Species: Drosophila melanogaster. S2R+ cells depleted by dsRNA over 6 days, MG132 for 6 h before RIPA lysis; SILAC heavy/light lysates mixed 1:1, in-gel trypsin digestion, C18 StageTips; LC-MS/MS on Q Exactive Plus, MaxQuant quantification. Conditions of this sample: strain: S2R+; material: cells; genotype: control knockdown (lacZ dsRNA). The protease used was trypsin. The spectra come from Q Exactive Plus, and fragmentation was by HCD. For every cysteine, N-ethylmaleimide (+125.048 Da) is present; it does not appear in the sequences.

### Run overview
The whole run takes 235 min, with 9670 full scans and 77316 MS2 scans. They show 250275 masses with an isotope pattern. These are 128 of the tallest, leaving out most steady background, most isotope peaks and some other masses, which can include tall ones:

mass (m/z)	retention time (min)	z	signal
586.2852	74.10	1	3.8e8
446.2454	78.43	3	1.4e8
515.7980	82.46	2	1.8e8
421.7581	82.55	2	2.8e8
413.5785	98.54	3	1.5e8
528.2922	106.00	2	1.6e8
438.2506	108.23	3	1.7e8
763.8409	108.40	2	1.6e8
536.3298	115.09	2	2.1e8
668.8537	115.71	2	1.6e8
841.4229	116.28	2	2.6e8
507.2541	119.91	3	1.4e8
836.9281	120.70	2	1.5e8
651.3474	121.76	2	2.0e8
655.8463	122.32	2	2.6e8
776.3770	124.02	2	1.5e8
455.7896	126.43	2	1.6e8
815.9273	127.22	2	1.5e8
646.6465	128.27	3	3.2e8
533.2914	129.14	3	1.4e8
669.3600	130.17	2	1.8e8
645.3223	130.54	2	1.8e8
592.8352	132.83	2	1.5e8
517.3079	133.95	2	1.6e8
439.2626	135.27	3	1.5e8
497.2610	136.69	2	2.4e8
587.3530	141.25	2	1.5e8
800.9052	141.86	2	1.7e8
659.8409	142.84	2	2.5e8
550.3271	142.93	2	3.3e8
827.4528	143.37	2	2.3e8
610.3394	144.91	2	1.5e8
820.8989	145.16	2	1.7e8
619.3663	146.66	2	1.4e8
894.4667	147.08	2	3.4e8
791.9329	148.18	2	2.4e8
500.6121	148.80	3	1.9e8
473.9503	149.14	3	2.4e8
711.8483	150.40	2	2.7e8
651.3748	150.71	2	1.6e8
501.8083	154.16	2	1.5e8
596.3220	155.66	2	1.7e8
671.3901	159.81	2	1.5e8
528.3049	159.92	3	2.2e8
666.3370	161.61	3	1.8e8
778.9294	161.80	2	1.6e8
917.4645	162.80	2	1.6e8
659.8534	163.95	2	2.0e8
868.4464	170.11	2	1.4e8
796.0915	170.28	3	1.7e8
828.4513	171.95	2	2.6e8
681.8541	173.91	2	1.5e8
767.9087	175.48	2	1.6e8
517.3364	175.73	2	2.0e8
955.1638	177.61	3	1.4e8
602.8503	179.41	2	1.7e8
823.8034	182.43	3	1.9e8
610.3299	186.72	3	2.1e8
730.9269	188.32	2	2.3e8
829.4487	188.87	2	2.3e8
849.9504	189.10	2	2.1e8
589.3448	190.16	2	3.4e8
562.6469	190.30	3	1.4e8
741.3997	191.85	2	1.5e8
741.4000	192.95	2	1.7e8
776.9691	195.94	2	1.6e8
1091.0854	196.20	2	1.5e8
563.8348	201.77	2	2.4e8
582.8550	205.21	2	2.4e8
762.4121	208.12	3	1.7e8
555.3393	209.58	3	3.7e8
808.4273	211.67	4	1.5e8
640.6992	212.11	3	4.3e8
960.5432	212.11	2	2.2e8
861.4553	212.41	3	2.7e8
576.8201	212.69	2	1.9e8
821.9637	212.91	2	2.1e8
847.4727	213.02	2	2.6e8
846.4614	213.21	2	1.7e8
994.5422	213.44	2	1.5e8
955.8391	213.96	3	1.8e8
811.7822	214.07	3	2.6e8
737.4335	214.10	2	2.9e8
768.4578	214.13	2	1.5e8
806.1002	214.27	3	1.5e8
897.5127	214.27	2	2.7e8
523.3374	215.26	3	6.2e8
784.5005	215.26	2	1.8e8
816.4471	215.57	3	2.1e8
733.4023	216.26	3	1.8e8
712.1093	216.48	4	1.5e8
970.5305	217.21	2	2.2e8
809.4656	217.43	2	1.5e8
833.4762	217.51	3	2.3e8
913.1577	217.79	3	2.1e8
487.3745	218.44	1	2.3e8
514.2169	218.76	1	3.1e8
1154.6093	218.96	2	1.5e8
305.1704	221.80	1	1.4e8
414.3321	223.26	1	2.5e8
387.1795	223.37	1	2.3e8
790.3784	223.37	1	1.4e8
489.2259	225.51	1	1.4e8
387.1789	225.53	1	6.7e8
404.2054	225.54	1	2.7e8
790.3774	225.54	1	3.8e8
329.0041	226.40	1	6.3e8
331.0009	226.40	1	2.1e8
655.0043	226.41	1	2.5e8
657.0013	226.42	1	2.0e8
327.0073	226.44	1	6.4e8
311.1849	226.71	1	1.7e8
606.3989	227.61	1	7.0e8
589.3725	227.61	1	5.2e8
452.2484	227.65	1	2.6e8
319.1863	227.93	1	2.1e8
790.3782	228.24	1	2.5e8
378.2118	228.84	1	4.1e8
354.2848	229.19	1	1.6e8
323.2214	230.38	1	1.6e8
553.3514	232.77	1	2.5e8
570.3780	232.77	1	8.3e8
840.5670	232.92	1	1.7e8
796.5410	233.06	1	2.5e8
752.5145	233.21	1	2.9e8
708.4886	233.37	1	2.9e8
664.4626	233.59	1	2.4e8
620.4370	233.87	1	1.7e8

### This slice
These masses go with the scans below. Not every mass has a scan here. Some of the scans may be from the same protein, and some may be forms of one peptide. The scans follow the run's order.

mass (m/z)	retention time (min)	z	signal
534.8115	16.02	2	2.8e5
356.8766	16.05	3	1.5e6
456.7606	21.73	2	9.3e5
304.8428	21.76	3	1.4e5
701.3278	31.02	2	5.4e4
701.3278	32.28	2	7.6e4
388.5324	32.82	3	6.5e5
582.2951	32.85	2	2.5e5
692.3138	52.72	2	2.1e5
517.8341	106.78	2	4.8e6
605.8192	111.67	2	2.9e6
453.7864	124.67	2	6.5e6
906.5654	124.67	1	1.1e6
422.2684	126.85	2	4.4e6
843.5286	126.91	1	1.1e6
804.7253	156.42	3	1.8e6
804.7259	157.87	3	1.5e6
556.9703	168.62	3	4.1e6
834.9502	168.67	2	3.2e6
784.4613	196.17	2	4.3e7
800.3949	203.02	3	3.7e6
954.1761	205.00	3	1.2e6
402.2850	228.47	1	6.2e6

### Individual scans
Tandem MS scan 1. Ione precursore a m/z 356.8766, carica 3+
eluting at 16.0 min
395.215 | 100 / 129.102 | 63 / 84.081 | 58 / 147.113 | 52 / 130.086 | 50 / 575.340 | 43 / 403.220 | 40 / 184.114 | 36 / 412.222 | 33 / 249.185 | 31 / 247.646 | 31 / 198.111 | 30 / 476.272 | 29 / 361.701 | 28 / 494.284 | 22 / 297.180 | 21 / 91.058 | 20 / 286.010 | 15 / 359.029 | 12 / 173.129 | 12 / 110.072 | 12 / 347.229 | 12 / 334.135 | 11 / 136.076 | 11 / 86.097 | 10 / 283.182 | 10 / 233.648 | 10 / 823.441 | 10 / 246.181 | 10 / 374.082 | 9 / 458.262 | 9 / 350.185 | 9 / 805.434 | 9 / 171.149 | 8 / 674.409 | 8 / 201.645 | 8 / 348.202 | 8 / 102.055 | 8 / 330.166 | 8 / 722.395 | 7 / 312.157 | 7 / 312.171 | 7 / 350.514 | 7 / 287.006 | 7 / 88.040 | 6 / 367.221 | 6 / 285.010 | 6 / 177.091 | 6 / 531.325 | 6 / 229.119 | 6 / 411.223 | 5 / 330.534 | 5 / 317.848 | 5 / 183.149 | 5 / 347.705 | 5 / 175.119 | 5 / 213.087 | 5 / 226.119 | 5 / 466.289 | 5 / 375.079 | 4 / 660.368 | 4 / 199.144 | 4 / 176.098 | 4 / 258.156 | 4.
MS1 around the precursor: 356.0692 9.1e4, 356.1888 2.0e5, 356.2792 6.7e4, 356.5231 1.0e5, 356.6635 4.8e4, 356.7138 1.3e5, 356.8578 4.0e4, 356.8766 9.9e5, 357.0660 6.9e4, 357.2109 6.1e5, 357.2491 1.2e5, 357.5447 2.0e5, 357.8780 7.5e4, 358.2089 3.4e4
Best candidate: RTHVVETVK (very strong)
Source protein: Intermembrane lipid transfer protein Vps13 (Vps13, A1Z713)
Fragment matches: 147.113: y1 | 246.181: y2 | 347.229: y3 | 476.272: y4 | 575.340: y5 | 674.409: y6 | 258.156: b2 | 395.215: b3 | 198.111: b3^2 | 494.284: b4 | 247.646: b4^2 | 297.180: b5^2 | 722.395: b6 | 361.701: b6^2 | 823.441: b7 | 412.222: b7^2 | 129.102: y1-18 | 130.086: y1-17 | 458.262: y4-18 | 805.434: b7-18 | 403.220: b7-18^2 | 367.221: a3 | 466.289: a4 | 171.149: int(VV-28) | 199.144: int(VV) | 229.119: int(VE) | 312.157: int(VET-18) | 330.166: int(VET) | 84.081: imm(K-17) | 102.055: imm(E) | 110.072: imm(H)

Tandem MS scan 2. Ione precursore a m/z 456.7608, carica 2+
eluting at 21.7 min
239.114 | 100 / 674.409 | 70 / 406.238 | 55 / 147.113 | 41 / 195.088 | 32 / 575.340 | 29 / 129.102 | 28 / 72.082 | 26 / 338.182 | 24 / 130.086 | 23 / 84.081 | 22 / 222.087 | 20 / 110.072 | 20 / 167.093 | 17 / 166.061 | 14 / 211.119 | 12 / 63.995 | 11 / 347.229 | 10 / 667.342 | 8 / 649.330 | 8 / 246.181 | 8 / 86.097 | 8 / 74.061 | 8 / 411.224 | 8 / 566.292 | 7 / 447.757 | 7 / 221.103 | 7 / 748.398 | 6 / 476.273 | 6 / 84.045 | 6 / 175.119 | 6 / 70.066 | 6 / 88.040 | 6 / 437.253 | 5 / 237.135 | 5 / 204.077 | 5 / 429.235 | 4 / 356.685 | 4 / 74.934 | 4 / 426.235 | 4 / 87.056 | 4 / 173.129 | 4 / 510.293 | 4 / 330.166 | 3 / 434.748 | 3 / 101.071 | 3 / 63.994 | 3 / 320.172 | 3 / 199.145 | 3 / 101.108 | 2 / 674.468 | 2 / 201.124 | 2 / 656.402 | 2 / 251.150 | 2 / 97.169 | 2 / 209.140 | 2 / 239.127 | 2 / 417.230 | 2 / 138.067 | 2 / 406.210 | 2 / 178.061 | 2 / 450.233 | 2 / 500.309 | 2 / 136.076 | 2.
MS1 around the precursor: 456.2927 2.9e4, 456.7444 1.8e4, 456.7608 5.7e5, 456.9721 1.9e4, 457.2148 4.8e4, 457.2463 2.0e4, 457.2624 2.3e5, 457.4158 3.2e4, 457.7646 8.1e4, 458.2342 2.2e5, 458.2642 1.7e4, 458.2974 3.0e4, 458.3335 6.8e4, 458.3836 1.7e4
Compared with scan 1, the neutral mass is about 156.10 Da lighter. Recurring here: scan 1's y1, y2, y3, y4, y5 and y6. Moved by the same mass: that scan's b3 to 239.114 (b2 here), b4 to 338.182 (b3 here), b6 to 566.292 (b5 here), b7 to 667.342 (b6 here).
Best candidate: THVVETVK (very strong)
Source protein: Intermembrane lipid transfer protein Vps13 (Vps13, A1Z713)
Fragment matches: 147.113: y1 | 246.181: y2 | 347.229: y3 | 476.273: y4 | 575.340: y5 | 674.409: y6 | 406.238: y7^2 | 239.114: b2 | 338.182: b3 | 437.253: b4 | 566.292: b5 | 667.342: b6 | 129.102: y1-18 | 130.086: y1-17 | 656.402: y6-18 | 221.103: b2-18 | 320.172: b3-18 | 649.330: b6-18 | 748.398: b7-18 | 74.061: a1 | 211.119: a2 | 447.757: prec-18^2 | 173.129: int(TV-28) | 199.145: int(VV) | 201.124: int(TV) | 209.140: int(HV-28) | 237.135: int(HV) | 330.166: int(VET) | 429.235: int(VVET) | 72.082: imm(V) | 84.045: imm(E-18) | 84.081: imm(K-17) | 101.108: imm(K) | 110.072: imm(H)

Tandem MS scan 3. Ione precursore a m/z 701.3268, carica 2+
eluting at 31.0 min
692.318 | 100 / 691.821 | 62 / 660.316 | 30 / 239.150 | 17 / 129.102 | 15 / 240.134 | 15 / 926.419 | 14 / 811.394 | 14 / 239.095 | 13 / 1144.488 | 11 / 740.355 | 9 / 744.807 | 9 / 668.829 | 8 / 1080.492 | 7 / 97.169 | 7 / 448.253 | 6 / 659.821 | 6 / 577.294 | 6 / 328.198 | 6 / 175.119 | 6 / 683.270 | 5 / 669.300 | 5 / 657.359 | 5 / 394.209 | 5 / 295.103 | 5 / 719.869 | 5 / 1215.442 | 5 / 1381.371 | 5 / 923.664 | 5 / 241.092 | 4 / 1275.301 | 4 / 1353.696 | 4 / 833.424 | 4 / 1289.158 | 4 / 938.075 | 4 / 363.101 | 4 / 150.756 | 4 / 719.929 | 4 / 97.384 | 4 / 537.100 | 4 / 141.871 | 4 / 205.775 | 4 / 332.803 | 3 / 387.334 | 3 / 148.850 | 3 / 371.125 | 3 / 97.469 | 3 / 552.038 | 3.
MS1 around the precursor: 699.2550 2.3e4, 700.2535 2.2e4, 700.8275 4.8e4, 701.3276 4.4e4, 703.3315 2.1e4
Best candidate: QKAM(+15.99)DAYETATR at M+1 (very strong)
Source protein: Intermembrane lipid transfer protein Vps13 (Vps13, A1Z713)
Fragment matches: 175.119: y1 | 448.253: y4 | 577.294: y5 | 740.355: y6 | 811.394: y7 | 926.419: y8 | 1144.488: y10 | 328.198: b3 | 1080.492: y10-64 | 239.150: b2-18 | 240.134: b2-17 | 668.829: prec-64^2 | 691.821: prec-18^2 | 692.318: prec-17^2

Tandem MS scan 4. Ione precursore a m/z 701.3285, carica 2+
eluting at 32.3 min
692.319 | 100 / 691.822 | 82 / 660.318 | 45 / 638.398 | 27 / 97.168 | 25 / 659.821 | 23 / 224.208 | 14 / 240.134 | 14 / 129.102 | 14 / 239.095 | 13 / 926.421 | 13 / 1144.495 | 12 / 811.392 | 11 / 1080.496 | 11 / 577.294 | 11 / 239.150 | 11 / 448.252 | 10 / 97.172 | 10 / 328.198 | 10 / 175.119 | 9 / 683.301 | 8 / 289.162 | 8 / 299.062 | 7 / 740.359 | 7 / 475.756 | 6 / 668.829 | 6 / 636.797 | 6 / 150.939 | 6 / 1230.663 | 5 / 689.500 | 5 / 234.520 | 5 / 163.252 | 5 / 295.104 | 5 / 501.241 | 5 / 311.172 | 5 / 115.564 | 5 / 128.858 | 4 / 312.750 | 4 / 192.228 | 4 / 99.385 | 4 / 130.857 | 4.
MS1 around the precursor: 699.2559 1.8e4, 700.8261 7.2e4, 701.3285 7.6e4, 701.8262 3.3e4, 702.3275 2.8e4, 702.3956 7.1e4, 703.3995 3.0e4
Best candidate: QKAM(+15.99)DAYETATR at M+1 (very strong)
Source protein: Intermembrane lipid transfer protein Vps13 (Vps13, A1Z713)
Fragment matches: 175.119: y1 | 448.252: y4 | 577.294: y5 | 740.359: y6 | 811.392: y7 | 926.421: y8 | 1144.495: y10 | 636.797: y11^2 | 328.198: b3 | 1080.496: y10-64 | 239.150: b2-18 | 240.134: b2-17 | 311.172: b3-17 | 668.829: prec-64^2 | 691.822: prec-18^2 | 692.319: prec-17^2

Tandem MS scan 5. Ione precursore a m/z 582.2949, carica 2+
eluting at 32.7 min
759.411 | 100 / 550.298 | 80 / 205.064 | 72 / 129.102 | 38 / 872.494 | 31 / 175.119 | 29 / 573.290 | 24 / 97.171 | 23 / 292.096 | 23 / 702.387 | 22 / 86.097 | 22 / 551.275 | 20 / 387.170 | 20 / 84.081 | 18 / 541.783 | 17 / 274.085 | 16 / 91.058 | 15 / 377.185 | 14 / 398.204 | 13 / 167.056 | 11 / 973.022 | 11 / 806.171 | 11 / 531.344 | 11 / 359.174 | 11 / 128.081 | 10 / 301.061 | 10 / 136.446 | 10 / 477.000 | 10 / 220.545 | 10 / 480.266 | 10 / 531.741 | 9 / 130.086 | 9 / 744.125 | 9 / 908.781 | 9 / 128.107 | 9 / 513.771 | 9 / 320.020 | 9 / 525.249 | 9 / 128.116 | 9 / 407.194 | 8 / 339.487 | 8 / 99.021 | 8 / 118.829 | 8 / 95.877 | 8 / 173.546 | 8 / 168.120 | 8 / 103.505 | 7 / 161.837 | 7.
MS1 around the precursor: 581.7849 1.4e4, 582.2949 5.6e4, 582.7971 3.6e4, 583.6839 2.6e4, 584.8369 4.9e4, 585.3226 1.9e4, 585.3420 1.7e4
Best candidate: M(+15.99)GSIGGGDGIKR (strong)
Source protein: Intermembrane lipid transfer protein Vps13 (Vps13, A1Z713)
Fragment matches: 175.119: y1 | 702.387: y7 | 759.411: y8 | 872.494: y9 | 480.266: y10^2 | 205.064: b2 | 292.096: b3 | 274.085: b3-18 | 387.170: b4-18 | 398.204: b5-64 | 550.298: prec-64^2 | 573.290: prec-18^2 | 84.081: imm(K-17) | 86.097: imm(L/I)

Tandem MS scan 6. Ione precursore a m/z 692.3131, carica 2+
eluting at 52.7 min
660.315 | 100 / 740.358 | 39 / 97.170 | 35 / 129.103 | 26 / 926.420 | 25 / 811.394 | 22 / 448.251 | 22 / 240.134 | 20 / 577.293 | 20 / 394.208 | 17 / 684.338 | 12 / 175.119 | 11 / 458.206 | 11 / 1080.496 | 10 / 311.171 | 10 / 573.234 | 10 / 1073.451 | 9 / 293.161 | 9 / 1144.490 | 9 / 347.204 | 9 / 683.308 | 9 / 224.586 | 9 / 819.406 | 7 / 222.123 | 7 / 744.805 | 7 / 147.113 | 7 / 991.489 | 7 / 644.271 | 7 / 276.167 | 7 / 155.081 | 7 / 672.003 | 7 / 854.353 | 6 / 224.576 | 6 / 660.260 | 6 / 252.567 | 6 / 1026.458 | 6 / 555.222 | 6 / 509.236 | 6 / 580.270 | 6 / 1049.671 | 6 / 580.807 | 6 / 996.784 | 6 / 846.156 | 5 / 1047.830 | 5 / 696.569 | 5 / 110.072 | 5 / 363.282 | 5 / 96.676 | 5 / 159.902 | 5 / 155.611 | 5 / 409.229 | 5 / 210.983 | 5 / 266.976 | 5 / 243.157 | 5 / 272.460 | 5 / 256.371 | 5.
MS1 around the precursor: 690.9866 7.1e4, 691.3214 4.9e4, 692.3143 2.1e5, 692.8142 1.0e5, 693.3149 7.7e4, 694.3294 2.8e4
Best candidate: (-17.03)-QKAM(+15.99)DAYETATR (very strong)
Source protein: Intermembrane lipid transfer protein Vps13 (Vps13, A1Z713)
Fragment matches: 175.119: y1 | 276.167: y2 | 347.204: y3 | 448.251: y4 | 577.293: y5 | 740.358: y6 | 811.394: y7 | 926.420: y8 | 1073.451: y9 | 1144.490: y10 | 240.134: b2 | 311.171: b3 | 458.206: b4 | 573.234: b5 | 644.271: b6 | 1080.496: y10-64 | 222.123: b2-18 | 293.161: b3-18 | 394.208: b4-64 | 509.236: b5-64 | 555.222: b5-18 | 580.270: b6-64 | 660.315: prec-64^2 | 683.308: prec-18^2

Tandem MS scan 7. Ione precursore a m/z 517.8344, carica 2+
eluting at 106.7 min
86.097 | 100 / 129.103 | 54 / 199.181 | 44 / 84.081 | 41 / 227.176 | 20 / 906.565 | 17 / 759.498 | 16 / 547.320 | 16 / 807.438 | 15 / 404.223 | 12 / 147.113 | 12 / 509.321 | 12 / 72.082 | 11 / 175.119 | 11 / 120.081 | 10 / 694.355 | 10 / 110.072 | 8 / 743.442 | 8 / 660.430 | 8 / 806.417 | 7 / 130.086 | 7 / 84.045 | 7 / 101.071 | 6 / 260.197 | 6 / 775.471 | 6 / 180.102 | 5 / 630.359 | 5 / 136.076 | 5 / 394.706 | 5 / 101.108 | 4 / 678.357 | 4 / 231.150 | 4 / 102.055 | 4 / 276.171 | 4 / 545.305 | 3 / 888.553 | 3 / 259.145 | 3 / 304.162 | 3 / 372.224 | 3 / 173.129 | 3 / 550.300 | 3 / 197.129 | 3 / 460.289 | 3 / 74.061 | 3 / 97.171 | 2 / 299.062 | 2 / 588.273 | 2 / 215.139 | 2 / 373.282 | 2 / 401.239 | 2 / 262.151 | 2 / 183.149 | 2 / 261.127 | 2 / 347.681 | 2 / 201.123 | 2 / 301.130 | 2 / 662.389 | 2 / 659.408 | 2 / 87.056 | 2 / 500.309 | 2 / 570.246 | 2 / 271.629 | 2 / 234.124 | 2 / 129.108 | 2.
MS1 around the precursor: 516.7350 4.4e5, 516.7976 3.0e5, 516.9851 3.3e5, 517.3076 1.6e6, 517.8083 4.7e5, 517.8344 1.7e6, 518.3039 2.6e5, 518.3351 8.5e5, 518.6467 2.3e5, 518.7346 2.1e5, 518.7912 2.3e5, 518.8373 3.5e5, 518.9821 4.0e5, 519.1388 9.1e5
Best candidate: KFVSSLIIK (very strong)
Source protein: Intermembrane lipid transfer protein Vps13 (Vps13, A1Z713)
Fragment matches: 147.113: y1 | 260.197: y2 | 373.282: y3 | 660.430: y6 | 759.498: y7 | 906.565: y8 | 276.171: b2 | 662.389: b6 | 775.471: b7 | 888.553: b8 | 129.103: y1-18 | 130.086: y1-17 | 259.145: b2-17 | 101.108: a1 | 509.321: prec-17^2 | 401.239: int(SSLI) | 72.082: imm(V) | 84.081: imm(K-17) | 86.097: imm(L/I) | 120.081: imm(F)
Probably mixed in: LLQQFVER/2 at m/z 516.80, with 175.119: y1 | 227.176: b2 | 304.162: y2 | 550.300: y4 | 630.359: b5 | 678.357: y5 | 806.417: y6

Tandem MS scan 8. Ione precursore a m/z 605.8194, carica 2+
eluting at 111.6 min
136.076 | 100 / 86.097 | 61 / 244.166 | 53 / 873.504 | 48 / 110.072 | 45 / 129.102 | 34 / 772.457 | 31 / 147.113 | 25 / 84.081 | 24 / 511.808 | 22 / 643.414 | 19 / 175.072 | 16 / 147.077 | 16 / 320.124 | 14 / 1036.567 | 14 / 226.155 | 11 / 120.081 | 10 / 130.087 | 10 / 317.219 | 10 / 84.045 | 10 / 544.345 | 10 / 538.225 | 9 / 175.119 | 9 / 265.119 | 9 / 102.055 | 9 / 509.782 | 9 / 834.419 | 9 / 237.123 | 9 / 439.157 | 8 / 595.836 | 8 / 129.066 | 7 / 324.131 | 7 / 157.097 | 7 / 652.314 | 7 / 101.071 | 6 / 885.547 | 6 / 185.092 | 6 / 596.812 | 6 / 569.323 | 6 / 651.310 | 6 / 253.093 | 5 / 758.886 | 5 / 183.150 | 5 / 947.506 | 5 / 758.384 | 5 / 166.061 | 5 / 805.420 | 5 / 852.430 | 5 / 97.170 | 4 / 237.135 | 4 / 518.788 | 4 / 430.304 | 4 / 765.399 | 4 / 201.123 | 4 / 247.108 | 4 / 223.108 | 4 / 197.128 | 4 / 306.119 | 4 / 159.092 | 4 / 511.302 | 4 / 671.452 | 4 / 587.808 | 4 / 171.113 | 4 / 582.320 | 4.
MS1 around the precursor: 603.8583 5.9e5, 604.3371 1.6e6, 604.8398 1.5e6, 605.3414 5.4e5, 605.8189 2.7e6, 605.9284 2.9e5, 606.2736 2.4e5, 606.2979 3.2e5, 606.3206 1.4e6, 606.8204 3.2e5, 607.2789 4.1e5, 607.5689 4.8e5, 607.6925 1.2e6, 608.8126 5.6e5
Best candidate: SSYTEVNIGLK (very strong)
Source protein: Intermembrane lipid transfer protein Vps13 (Vps13, A1Z713)
Fragment matches: 147.113: y1 | 317.219: y3 | 430.304: y4 | 544.345: y5 | 643.414: y6 | 772.457: y7 | 873.504: y8 | 1036.567: y9 | 518.788: y9^2 | 175.072: b2 | 129.102: y1-18 | 130.087: y1-17 | 509.782: y9-18^2 | 320.124: b3-18 | 147.077: a2 | 596.812: prec-18^2 | 171.113: int(IG) | 237.123: int(YT-28) | 247.108: int(YT-18) | 265.119: int(YT) | 84.045: imm(E-18) | 84.081: imm(K-17) | 86.097: imm(L/I) | 102.055: imm(E) | 136.076: imm(Y)
Probably mixed in: ADHDVIISLPK/2 at m/z 604.34, with 244.166: y2 | 324.131: b3 | 439.157: b4 | 538.225: b5 | 651.310: b6

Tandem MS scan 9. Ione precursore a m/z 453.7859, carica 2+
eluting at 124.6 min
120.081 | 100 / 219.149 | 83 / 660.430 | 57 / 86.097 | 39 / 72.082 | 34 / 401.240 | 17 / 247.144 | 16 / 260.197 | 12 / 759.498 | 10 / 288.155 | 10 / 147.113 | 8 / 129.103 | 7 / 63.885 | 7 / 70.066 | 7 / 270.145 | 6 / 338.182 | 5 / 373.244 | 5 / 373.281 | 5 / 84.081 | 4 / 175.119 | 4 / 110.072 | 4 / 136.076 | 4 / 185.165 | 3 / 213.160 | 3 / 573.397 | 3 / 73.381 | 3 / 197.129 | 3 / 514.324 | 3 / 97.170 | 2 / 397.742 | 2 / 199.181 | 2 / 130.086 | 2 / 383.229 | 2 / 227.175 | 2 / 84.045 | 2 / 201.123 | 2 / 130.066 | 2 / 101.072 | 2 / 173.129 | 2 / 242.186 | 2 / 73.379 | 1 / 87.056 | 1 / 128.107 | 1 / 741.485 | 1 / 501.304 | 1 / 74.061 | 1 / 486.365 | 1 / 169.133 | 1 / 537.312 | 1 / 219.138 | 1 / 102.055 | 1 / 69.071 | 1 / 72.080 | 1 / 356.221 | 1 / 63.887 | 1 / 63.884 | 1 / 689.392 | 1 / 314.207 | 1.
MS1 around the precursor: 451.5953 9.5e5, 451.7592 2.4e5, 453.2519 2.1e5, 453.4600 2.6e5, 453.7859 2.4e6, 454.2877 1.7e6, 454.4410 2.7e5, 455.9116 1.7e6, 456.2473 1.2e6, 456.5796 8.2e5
Compared with scan 7, this peptide measures about 128.10 Da lighter. Shared peaks include that scan's y1, y2, y3, y6 and y7.
Best candidate: FVSSLIIK (very strong)
Source protein: Intermembrane lipid transfer protein Vps13 (Vps13, A1Z713)
Fragment matches: 147.113: y1 | 260.197: y2 | 373.281: y3 | 486.365: y4 | 573.397: y5 | 660.430: y6 | 759.498: y7 | 247.144: b2 | 129.103: y1-18 | 130.086: y1-17 | 242.186: y2-18 | 741.485: y7-18 | 219.149: a2 | 173.129: int(SL-28) | 199.181: int(LI-28) | 201.123: int(SL) | 227.175: int(LI) | 270.145: int(SSL-18) | 288.155: int(SSL) | 314.207: int(SLI) | 401.240: int(SSLI) | 72.082: imm(V) | 84.081: imm(K-17) | 86.097: imm(L/I) | 120.081: imm(F)

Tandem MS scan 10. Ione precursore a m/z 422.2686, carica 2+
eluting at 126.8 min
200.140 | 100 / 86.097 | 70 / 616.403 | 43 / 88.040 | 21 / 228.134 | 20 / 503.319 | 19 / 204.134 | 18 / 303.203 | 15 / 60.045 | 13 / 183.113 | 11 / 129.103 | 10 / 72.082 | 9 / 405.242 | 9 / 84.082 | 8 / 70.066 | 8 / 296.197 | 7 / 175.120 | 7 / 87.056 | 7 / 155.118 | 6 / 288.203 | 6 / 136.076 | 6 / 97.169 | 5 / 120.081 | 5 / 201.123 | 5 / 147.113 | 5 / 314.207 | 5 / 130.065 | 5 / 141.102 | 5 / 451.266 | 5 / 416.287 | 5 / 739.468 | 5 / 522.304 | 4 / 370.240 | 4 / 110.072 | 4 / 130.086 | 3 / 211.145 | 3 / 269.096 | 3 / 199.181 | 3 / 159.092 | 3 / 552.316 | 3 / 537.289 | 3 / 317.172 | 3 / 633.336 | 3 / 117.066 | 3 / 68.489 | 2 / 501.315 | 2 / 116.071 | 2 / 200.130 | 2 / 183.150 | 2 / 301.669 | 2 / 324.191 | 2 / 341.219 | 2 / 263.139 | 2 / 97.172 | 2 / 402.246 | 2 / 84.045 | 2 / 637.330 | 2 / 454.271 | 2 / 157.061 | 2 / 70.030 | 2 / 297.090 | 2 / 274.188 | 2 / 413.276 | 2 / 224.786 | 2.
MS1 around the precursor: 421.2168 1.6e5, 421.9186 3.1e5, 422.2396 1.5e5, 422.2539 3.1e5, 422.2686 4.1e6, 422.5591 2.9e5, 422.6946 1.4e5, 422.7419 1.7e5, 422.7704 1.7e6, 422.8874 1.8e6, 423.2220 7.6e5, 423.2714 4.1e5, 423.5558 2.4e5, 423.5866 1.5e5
Best candidate: NILSIVGK (very strong)
Source protein: Intermembrane lipid transfer protein Vps13 (Vps13, A1Z713)
Fragment matches: 147.113: y1 | 204.134: y2 | 303.203: y3 | 416.287: y4 | 503.319: y5 | 616.403: y6 | 228.134: b2 | 341.219: b3 | 129.103: y1-18 | 130.086: y1-17 | 324.191: b3-17 | 87.056: a1 | 200.140: a2 | 183.113: int(LS-18) | 201.123: int(LS) | 296.197: int(ILS-18) | 314.207: int(ILS) | 413.276: int(LSIV) | 60.045: imm(S) | 72.082: imm(V) | 84.082: imm(K-17) | 86.097: imm(L/I)

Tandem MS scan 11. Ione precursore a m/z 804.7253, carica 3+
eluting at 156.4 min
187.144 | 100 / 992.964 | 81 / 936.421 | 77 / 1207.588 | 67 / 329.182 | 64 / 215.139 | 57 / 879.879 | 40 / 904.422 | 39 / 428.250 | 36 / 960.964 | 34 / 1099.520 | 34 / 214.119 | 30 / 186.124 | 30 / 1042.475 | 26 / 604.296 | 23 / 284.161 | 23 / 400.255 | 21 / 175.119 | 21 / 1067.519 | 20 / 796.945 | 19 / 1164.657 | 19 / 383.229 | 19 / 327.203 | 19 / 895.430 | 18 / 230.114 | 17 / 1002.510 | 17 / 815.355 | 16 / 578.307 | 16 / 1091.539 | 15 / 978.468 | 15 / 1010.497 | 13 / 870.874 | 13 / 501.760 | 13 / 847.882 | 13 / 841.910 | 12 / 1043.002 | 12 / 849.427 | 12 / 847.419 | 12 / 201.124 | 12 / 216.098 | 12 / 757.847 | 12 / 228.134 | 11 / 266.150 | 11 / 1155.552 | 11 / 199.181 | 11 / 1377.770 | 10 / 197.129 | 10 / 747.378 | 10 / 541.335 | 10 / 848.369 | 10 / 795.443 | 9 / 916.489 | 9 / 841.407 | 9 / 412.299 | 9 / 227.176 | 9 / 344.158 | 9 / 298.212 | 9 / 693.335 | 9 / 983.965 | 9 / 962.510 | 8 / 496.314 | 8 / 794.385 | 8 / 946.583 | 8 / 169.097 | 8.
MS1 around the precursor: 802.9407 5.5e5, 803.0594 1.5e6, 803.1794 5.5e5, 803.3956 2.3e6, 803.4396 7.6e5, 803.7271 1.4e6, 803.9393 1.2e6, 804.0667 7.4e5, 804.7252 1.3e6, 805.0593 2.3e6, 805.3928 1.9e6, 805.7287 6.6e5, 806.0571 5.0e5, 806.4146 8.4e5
Best candidate: TLNVILEDTEEIM(+15.99)TTDQM(+15.99)KR (very strong)
Source protein: Intermembrane lipid transfer protein Vps13 (Vps13, A1Z713)
Fragment matches: 175.119: y1 | 578.307: y4 | 693.335: y5 | 794.385: y6 | 895.430: y7 | 1042.475: y8 | 1155.552: y9 | 757.847: y12^2 | 815.355: y13^2 | 879.879: y14^2 | 936.421: y15^2 | 992.964: y16^2 | 1099.520: y18^2 | 215.139: b2 | 329.182: b3 | 428.250: b4 | 541.335: b5 | 978.468: y8-64 | 847.882: y14-64^2 | 870.874: y14-18^2 | 904.422: y15-64^2 | 960.964: y16-64^2 | 983.965: y16-18^2 | 1067.519: y18-64^2 | 197.129: b2-18 | 187.144: a2 | 400.255: a4 | 186.124: int(NV-28) | 199.181: int(IL-28) | 214.119: int(NV) | 227.176: int(IL) | 228.134: int(LN) | 327.203: int(LNV)

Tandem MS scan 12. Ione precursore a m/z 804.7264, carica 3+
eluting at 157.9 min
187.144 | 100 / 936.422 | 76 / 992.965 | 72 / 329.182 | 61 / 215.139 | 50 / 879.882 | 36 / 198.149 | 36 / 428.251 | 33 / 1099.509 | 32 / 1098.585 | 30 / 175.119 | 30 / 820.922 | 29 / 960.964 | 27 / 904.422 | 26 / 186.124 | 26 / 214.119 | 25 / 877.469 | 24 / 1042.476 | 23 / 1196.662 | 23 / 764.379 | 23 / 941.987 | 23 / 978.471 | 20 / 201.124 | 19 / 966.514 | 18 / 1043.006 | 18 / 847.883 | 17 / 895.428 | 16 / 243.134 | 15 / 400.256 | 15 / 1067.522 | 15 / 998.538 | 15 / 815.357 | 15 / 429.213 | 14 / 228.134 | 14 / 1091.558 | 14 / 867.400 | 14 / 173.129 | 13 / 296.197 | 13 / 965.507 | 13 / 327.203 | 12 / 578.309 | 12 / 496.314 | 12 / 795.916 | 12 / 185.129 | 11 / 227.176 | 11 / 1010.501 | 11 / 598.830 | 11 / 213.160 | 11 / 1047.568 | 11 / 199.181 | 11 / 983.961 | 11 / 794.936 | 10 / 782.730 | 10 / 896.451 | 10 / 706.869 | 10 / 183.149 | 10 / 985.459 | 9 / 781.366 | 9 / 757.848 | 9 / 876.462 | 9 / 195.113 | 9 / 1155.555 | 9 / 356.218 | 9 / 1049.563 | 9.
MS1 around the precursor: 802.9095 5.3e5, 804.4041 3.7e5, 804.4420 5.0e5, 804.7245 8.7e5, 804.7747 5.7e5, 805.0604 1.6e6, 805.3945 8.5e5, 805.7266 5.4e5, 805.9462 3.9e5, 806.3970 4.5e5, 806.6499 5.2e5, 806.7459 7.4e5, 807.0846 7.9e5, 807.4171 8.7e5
The same precursor as scan 11, but 2 min later. Shared peaks include scan 11's y7, y8, y9, y12^2, y13^2, y14^2, y15^2 and y16^2.
Best candidate: TLNVILEDTEEIM(+15.99)TTDQM(+15.99)KR (very strong)
Source protein: Intermembrane lipid transfer protein Vps13 (Vps13, A1Z713)
Fragment matches: 175.119: y1 | 578.309: y4 | 895.428: y7 | 1042.476: y8 | 1155.555: y9 | 757.848: y12^2 | 815.357: y13^2 | 879.882: y14^2 | 936.422: y15^2 | 992.965: y16^2 | 215.139: b2 | 329.182: b3 | 428.251: b4 | 978.471: y8-64 | 1091.558: y9-64 | 847.883: y14-64^2 | 904.422: y15-64^2 | 960.964: y16-64^2 | 983.961: y16-18^2 | 187.144: a2 | 400.256: a4 | 186.124: int(NV-28) | 199.181: int(IL-28) | 213.160: int(VI) | 214.119: int(NV) | 227.176: int(IL) | 228.134: int(LN) | 243.134: int(LE) | 327.203: int(LNV) | 356.218: int(ILE)

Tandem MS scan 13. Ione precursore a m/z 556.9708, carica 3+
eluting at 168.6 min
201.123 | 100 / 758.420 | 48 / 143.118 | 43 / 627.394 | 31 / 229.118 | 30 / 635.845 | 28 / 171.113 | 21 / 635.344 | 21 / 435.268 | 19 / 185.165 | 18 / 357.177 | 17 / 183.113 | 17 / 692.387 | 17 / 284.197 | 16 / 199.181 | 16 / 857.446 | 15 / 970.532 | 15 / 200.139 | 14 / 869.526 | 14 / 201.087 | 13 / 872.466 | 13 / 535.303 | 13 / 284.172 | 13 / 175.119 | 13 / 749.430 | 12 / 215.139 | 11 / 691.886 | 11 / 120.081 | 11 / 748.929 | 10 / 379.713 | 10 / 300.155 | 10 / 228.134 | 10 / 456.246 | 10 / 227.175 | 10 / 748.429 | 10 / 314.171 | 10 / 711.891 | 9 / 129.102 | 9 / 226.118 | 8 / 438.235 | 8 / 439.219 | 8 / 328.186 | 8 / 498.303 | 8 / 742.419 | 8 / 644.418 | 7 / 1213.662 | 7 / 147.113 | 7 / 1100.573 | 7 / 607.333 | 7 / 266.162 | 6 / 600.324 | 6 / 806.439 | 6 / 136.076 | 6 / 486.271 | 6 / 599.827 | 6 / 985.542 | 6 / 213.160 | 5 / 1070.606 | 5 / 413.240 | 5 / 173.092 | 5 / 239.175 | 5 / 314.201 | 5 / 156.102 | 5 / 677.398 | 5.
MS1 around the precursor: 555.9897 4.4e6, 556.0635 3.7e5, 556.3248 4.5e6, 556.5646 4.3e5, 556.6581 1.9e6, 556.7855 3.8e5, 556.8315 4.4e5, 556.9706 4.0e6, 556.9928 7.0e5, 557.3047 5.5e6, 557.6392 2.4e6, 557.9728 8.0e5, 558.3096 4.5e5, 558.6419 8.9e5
Best candidate: DIQVLDLNPYTIHK (very strong)
Source protein: Intermembrane lipid transfer protein Vps13 (Vps13, A1Z713)
Fragment matches: 147.113: y1 | 284.172: y2 | 498.303: y4 | 758.420: y6 | 379.713: y6^2 | 872.466: y7 | 985.542: y8 | 1100.573: y9 | 1213.662: y10 | 607.333: y10^2 | 229.118: b2 | 357.177: b3 | 456.246: b4 | 129.102: y1-18 | 266.162: y2-18 | 711.891: y12-18^2 | 438.235: b4-18 | 439.219: b4-17 | 201.123: a2 | 328.186: int(VLD) | 136.076: imm(Y)
Probably mixed in: GILIAEVLDDPQKVR/3 at m/z 555.99, with 171.113: b2 | 175.119: y1 | 284.197: b3 | 627.394: y5 | 742.419: y6 | 857.446: y7 | 970.532: y8

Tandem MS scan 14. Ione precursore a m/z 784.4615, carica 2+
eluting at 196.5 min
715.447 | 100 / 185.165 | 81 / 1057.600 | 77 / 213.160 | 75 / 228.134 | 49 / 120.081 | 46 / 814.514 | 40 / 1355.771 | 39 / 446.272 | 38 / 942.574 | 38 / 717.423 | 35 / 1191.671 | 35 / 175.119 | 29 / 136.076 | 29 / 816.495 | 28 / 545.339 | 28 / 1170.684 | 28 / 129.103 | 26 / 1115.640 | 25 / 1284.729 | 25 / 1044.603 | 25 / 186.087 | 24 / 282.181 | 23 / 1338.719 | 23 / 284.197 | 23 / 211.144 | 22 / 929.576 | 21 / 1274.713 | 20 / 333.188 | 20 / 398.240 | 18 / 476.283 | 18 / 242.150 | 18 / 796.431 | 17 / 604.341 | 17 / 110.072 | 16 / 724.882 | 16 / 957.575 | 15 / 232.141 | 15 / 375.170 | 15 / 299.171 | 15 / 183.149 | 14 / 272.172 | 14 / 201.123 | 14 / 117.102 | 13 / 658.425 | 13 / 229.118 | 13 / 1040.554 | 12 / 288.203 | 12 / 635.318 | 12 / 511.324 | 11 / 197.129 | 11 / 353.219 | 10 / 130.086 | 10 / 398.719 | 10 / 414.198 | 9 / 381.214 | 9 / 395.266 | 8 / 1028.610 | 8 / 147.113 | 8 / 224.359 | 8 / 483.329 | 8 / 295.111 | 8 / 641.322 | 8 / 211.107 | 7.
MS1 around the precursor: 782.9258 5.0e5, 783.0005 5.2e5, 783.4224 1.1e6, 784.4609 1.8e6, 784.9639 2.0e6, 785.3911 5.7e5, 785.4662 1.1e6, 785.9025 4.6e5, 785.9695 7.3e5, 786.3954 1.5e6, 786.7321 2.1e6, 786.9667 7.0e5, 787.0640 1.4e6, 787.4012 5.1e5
Best candidate: VIANLDQVGLVLTGR (very strong)
Source protein: Intermembrane lipid transfer protein Vps13 (Vps13, A1Z713)
Fragment matches: 175.119: y1 | 232.141: y2 | 333.188: y3 | 446.272: y4 | 545.339: y5 | 658.425: y6 | 715.447: y7 | 814.514: y8 | 942.574: y9 | 1057.600: y10 | 1170.684: y11 | 1284.729: y12 | 1355.771: y13 | 213.160: b2 | 284.197: b3 | 398.240: b4 | 511.324: b5 | 381.214: b4-17 | 185.165: a2 | 483.329: a5 | 186.087: int(AN) | 201.123: int(LD-28) | 228.134: int(NL) | 229.118: int(LD) | 299.171: int(IAN) | 414.198: int(ANLD)

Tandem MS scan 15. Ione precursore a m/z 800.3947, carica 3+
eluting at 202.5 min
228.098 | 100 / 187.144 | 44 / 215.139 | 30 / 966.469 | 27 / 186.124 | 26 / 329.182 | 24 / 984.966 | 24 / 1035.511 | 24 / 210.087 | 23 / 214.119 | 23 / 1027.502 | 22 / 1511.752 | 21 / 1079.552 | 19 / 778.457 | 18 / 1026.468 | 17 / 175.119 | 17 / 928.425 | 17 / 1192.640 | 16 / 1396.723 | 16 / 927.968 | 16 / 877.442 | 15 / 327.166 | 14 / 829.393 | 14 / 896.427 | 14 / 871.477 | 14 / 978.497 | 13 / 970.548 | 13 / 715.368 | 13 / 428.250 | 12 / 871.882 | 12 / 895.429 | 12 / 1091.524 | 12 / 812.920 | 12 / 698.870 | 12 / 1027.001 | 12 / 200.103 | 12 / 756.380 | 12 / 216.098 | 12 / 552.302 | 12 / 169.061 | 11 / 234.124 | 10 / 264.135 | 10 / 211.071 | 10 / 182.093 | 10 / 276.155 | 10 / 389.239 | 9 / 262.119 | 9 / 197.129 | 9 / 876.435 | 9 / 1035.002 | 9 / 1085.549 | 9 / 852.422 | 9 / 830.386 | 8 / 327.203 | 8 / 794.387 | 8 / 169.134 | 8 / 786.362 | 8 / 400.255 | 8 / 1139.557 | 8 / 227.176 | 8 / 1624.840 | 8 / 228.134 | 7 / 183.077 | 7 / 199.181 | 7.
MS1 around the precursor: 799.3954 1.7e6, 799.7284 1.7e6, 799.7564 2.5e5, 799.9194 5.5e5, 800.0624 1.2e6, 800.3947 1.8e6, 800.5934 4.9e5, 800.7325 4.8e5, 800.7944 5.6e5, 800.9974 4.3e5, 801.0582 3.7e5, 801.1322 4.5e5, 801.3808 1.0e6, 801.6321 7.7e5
Best candidate: TLNVILEDTEEIMTTDQM(+15.99)KR at M+3 (very strong)
Source protein: Intermembrane lipid transfer protein Vps13 (Vps13, A1Z713)
Fragment matches: 175.119: y1 | 794.387: y6 | 895.429: y7 | 1026.468: y8 | 1139.557: y9 | 871.882: y14^2 | 928.425: y15^2 | 984.966: y16^2 | 1091.524: y18^2 | 215.139: b2 | 329.182: b3 | 428.250: b4 | 896.427: y15-64^2 | 197.129: b2-18 | 187.144: a2 | 400.255: a4 | 327.203: int(LNV)

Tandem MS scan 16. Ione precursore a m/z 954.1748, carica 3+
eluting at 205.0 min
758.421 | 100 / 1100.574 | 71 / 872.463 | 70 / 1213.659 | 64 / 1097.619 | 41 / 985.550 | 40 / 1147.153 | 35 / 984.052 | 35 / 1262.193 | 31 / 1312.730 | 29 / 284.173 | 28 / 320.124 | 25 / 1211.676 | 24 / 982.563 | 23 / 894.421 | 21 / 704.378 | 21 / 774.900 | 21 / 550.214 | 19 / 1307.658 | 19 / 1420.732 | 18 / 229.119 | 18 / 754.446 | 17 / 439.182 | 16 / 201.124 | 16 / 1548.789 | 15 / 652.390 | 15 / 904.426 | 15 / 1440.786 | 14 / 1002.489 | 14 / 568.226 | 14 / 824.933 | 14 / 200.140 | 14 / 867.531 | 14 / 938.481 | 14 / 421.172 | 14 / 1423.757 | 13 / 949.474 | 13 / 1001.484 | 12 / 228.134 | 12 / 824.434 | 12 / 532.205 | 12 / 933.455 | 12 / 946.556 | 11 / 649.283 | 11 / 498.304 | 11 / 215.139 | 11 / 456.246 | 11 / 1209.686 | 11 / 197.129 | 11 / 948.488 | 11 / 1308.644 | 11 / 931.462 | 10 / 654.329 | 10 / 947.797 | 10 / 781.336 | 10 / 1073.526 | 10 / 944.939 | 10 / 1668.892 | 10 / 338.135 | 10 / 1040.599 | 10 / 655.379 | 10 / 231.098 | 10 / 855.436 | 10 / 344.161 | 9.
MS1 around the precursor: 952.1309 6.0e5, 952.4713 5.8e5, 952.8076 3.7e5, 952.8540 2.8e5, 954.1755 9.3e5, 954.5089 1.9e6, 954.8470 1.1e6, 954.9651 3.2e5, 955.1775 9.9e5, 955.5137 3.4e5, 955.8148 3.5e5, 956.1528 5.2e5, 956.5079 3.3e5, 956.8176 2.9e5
Compared with scan 13, this peptide measures about 1191.61 Da heavier. Recurring here: that scan's y2, y4, y6, y7, y8, y9 and y10. Shifted by that mass: scan 13's b2 to 1420.732 (b13 here), b3 to 1548.789 (b14 here).
Best candidate: SSYTEVNIGLKDIQVLDLNPYTIHK (very strong)
Source protein: Intermembrane lipid transfer protein Vps13 (Vps13, A1Z713)
Fragment matches: 284.173: y2 | 498.304: y4 | 758.421: y6 | 872.463: y7 | 985.550: y8 | 1100.574: y9 | 1213.659: y10 | 1312.730: y11 | 1440.786: y12 | 1668.892: y14 | 984.052: y17^2 | 1040.599: y18^2 | 1097.619: y19^2 | 1147.153: y20^2 | 1211.676: y21^2 | 1262.193: y22^2 | 338.135: b3 | 439.182: b4 | 568.226: b5 | 781.336: b7 | 894.421: b8 | 1307.658: b12 | 654.329: b12^2 | 1420.732: b13 | 1548.789: b14 | 774.900: b14^2 | 824.434: b15^2 | 938.481: b17^2 | 855.436: y7-17 | 1423.757: y12-17 | 320.124: b3-18 | 421.172: b4-18 | 550.214: b5-18 | 649.283: b6-18 | 197.129: int(TI-18) | 200.140: int(NI-28) | 201.124: int(EV-28) | 215.139: int(TI) | 228.134: int(NI) | 229.119: int(EV) | 231.098: int(TE) | 456.246: int(EVNI) | 824.933: b15^2+i

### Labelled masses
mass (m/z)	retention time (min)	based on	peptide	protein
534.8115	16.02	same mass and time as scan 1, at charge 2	RTHVVETVK	Vps13
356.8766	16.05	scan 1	RTHVVETVK	Vps13
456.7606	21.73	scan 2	THVVETVK	Vps13
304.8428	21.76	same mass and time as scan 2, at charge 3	THVVETVK	Vps13
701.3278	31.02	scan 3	QKAM(+15.99)DAYETATR at M+1	Vps13
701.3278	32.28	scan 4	QKAM(+15.99)DAYETATR at M+1	Vps13
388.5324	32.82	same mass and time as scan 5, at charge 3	M(+15.99)GSIGGGDGIKR	Vps13
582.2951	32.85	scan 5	M(+15.99)GSIGGGDGIKR	Vps13
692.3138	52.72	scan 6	(-17.03)-QKAM(+15.99)DAYETATR	Vps13
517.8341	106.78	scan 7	KFVSSLIIK	Vps13
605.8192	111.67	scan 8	SSYTEVNIGLK	Vps13
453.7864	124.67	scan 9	FVSSLIIK	Vps13
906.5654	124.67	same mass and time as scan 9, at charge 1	FVSSLIIK	Vps13
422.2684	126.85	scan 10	NILSIVGK	Vps13
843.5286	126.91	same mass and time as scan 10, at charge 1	NILSIVGK	Vps13
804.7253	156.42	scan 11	TLNVILEDTEEIM(+15.99)TTDQM(+15.99)KR	Vps13
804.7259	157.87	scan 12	TLNVILEDTEEIM(+15.99)TTDQM(+15.99)KR	Vps13
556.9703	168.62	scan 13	DIQVLDLNPYTIHK	Vps13
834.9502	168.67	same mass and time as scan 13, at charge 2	DIQVLDLNPYTIHK	Vps13
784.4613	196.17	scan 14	VIANLDQVGLVLTGR	Vps13
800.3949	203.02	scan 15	TLNVILEDTEEIMTTDQM(+15.99)KR at M+3	Vps13
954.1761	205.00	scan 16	SSYTEVNIGLKDIQVLDLNPYTIHK	Vps13
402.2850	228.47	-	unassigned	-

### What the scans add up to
- Scans 1, 2, 3, 4, 5, 6, 7, 8, 9, 10, 11, 12, 13, 14, 15 and 16: 12 peptides of Intermembrane lipid transfer protein Vps13 (Vps13, A1Z713). These scans cover residues 1052-1083, 1089-1097, 1100-1114, 1125-1166 and 1237-1248 of its 3321 residues.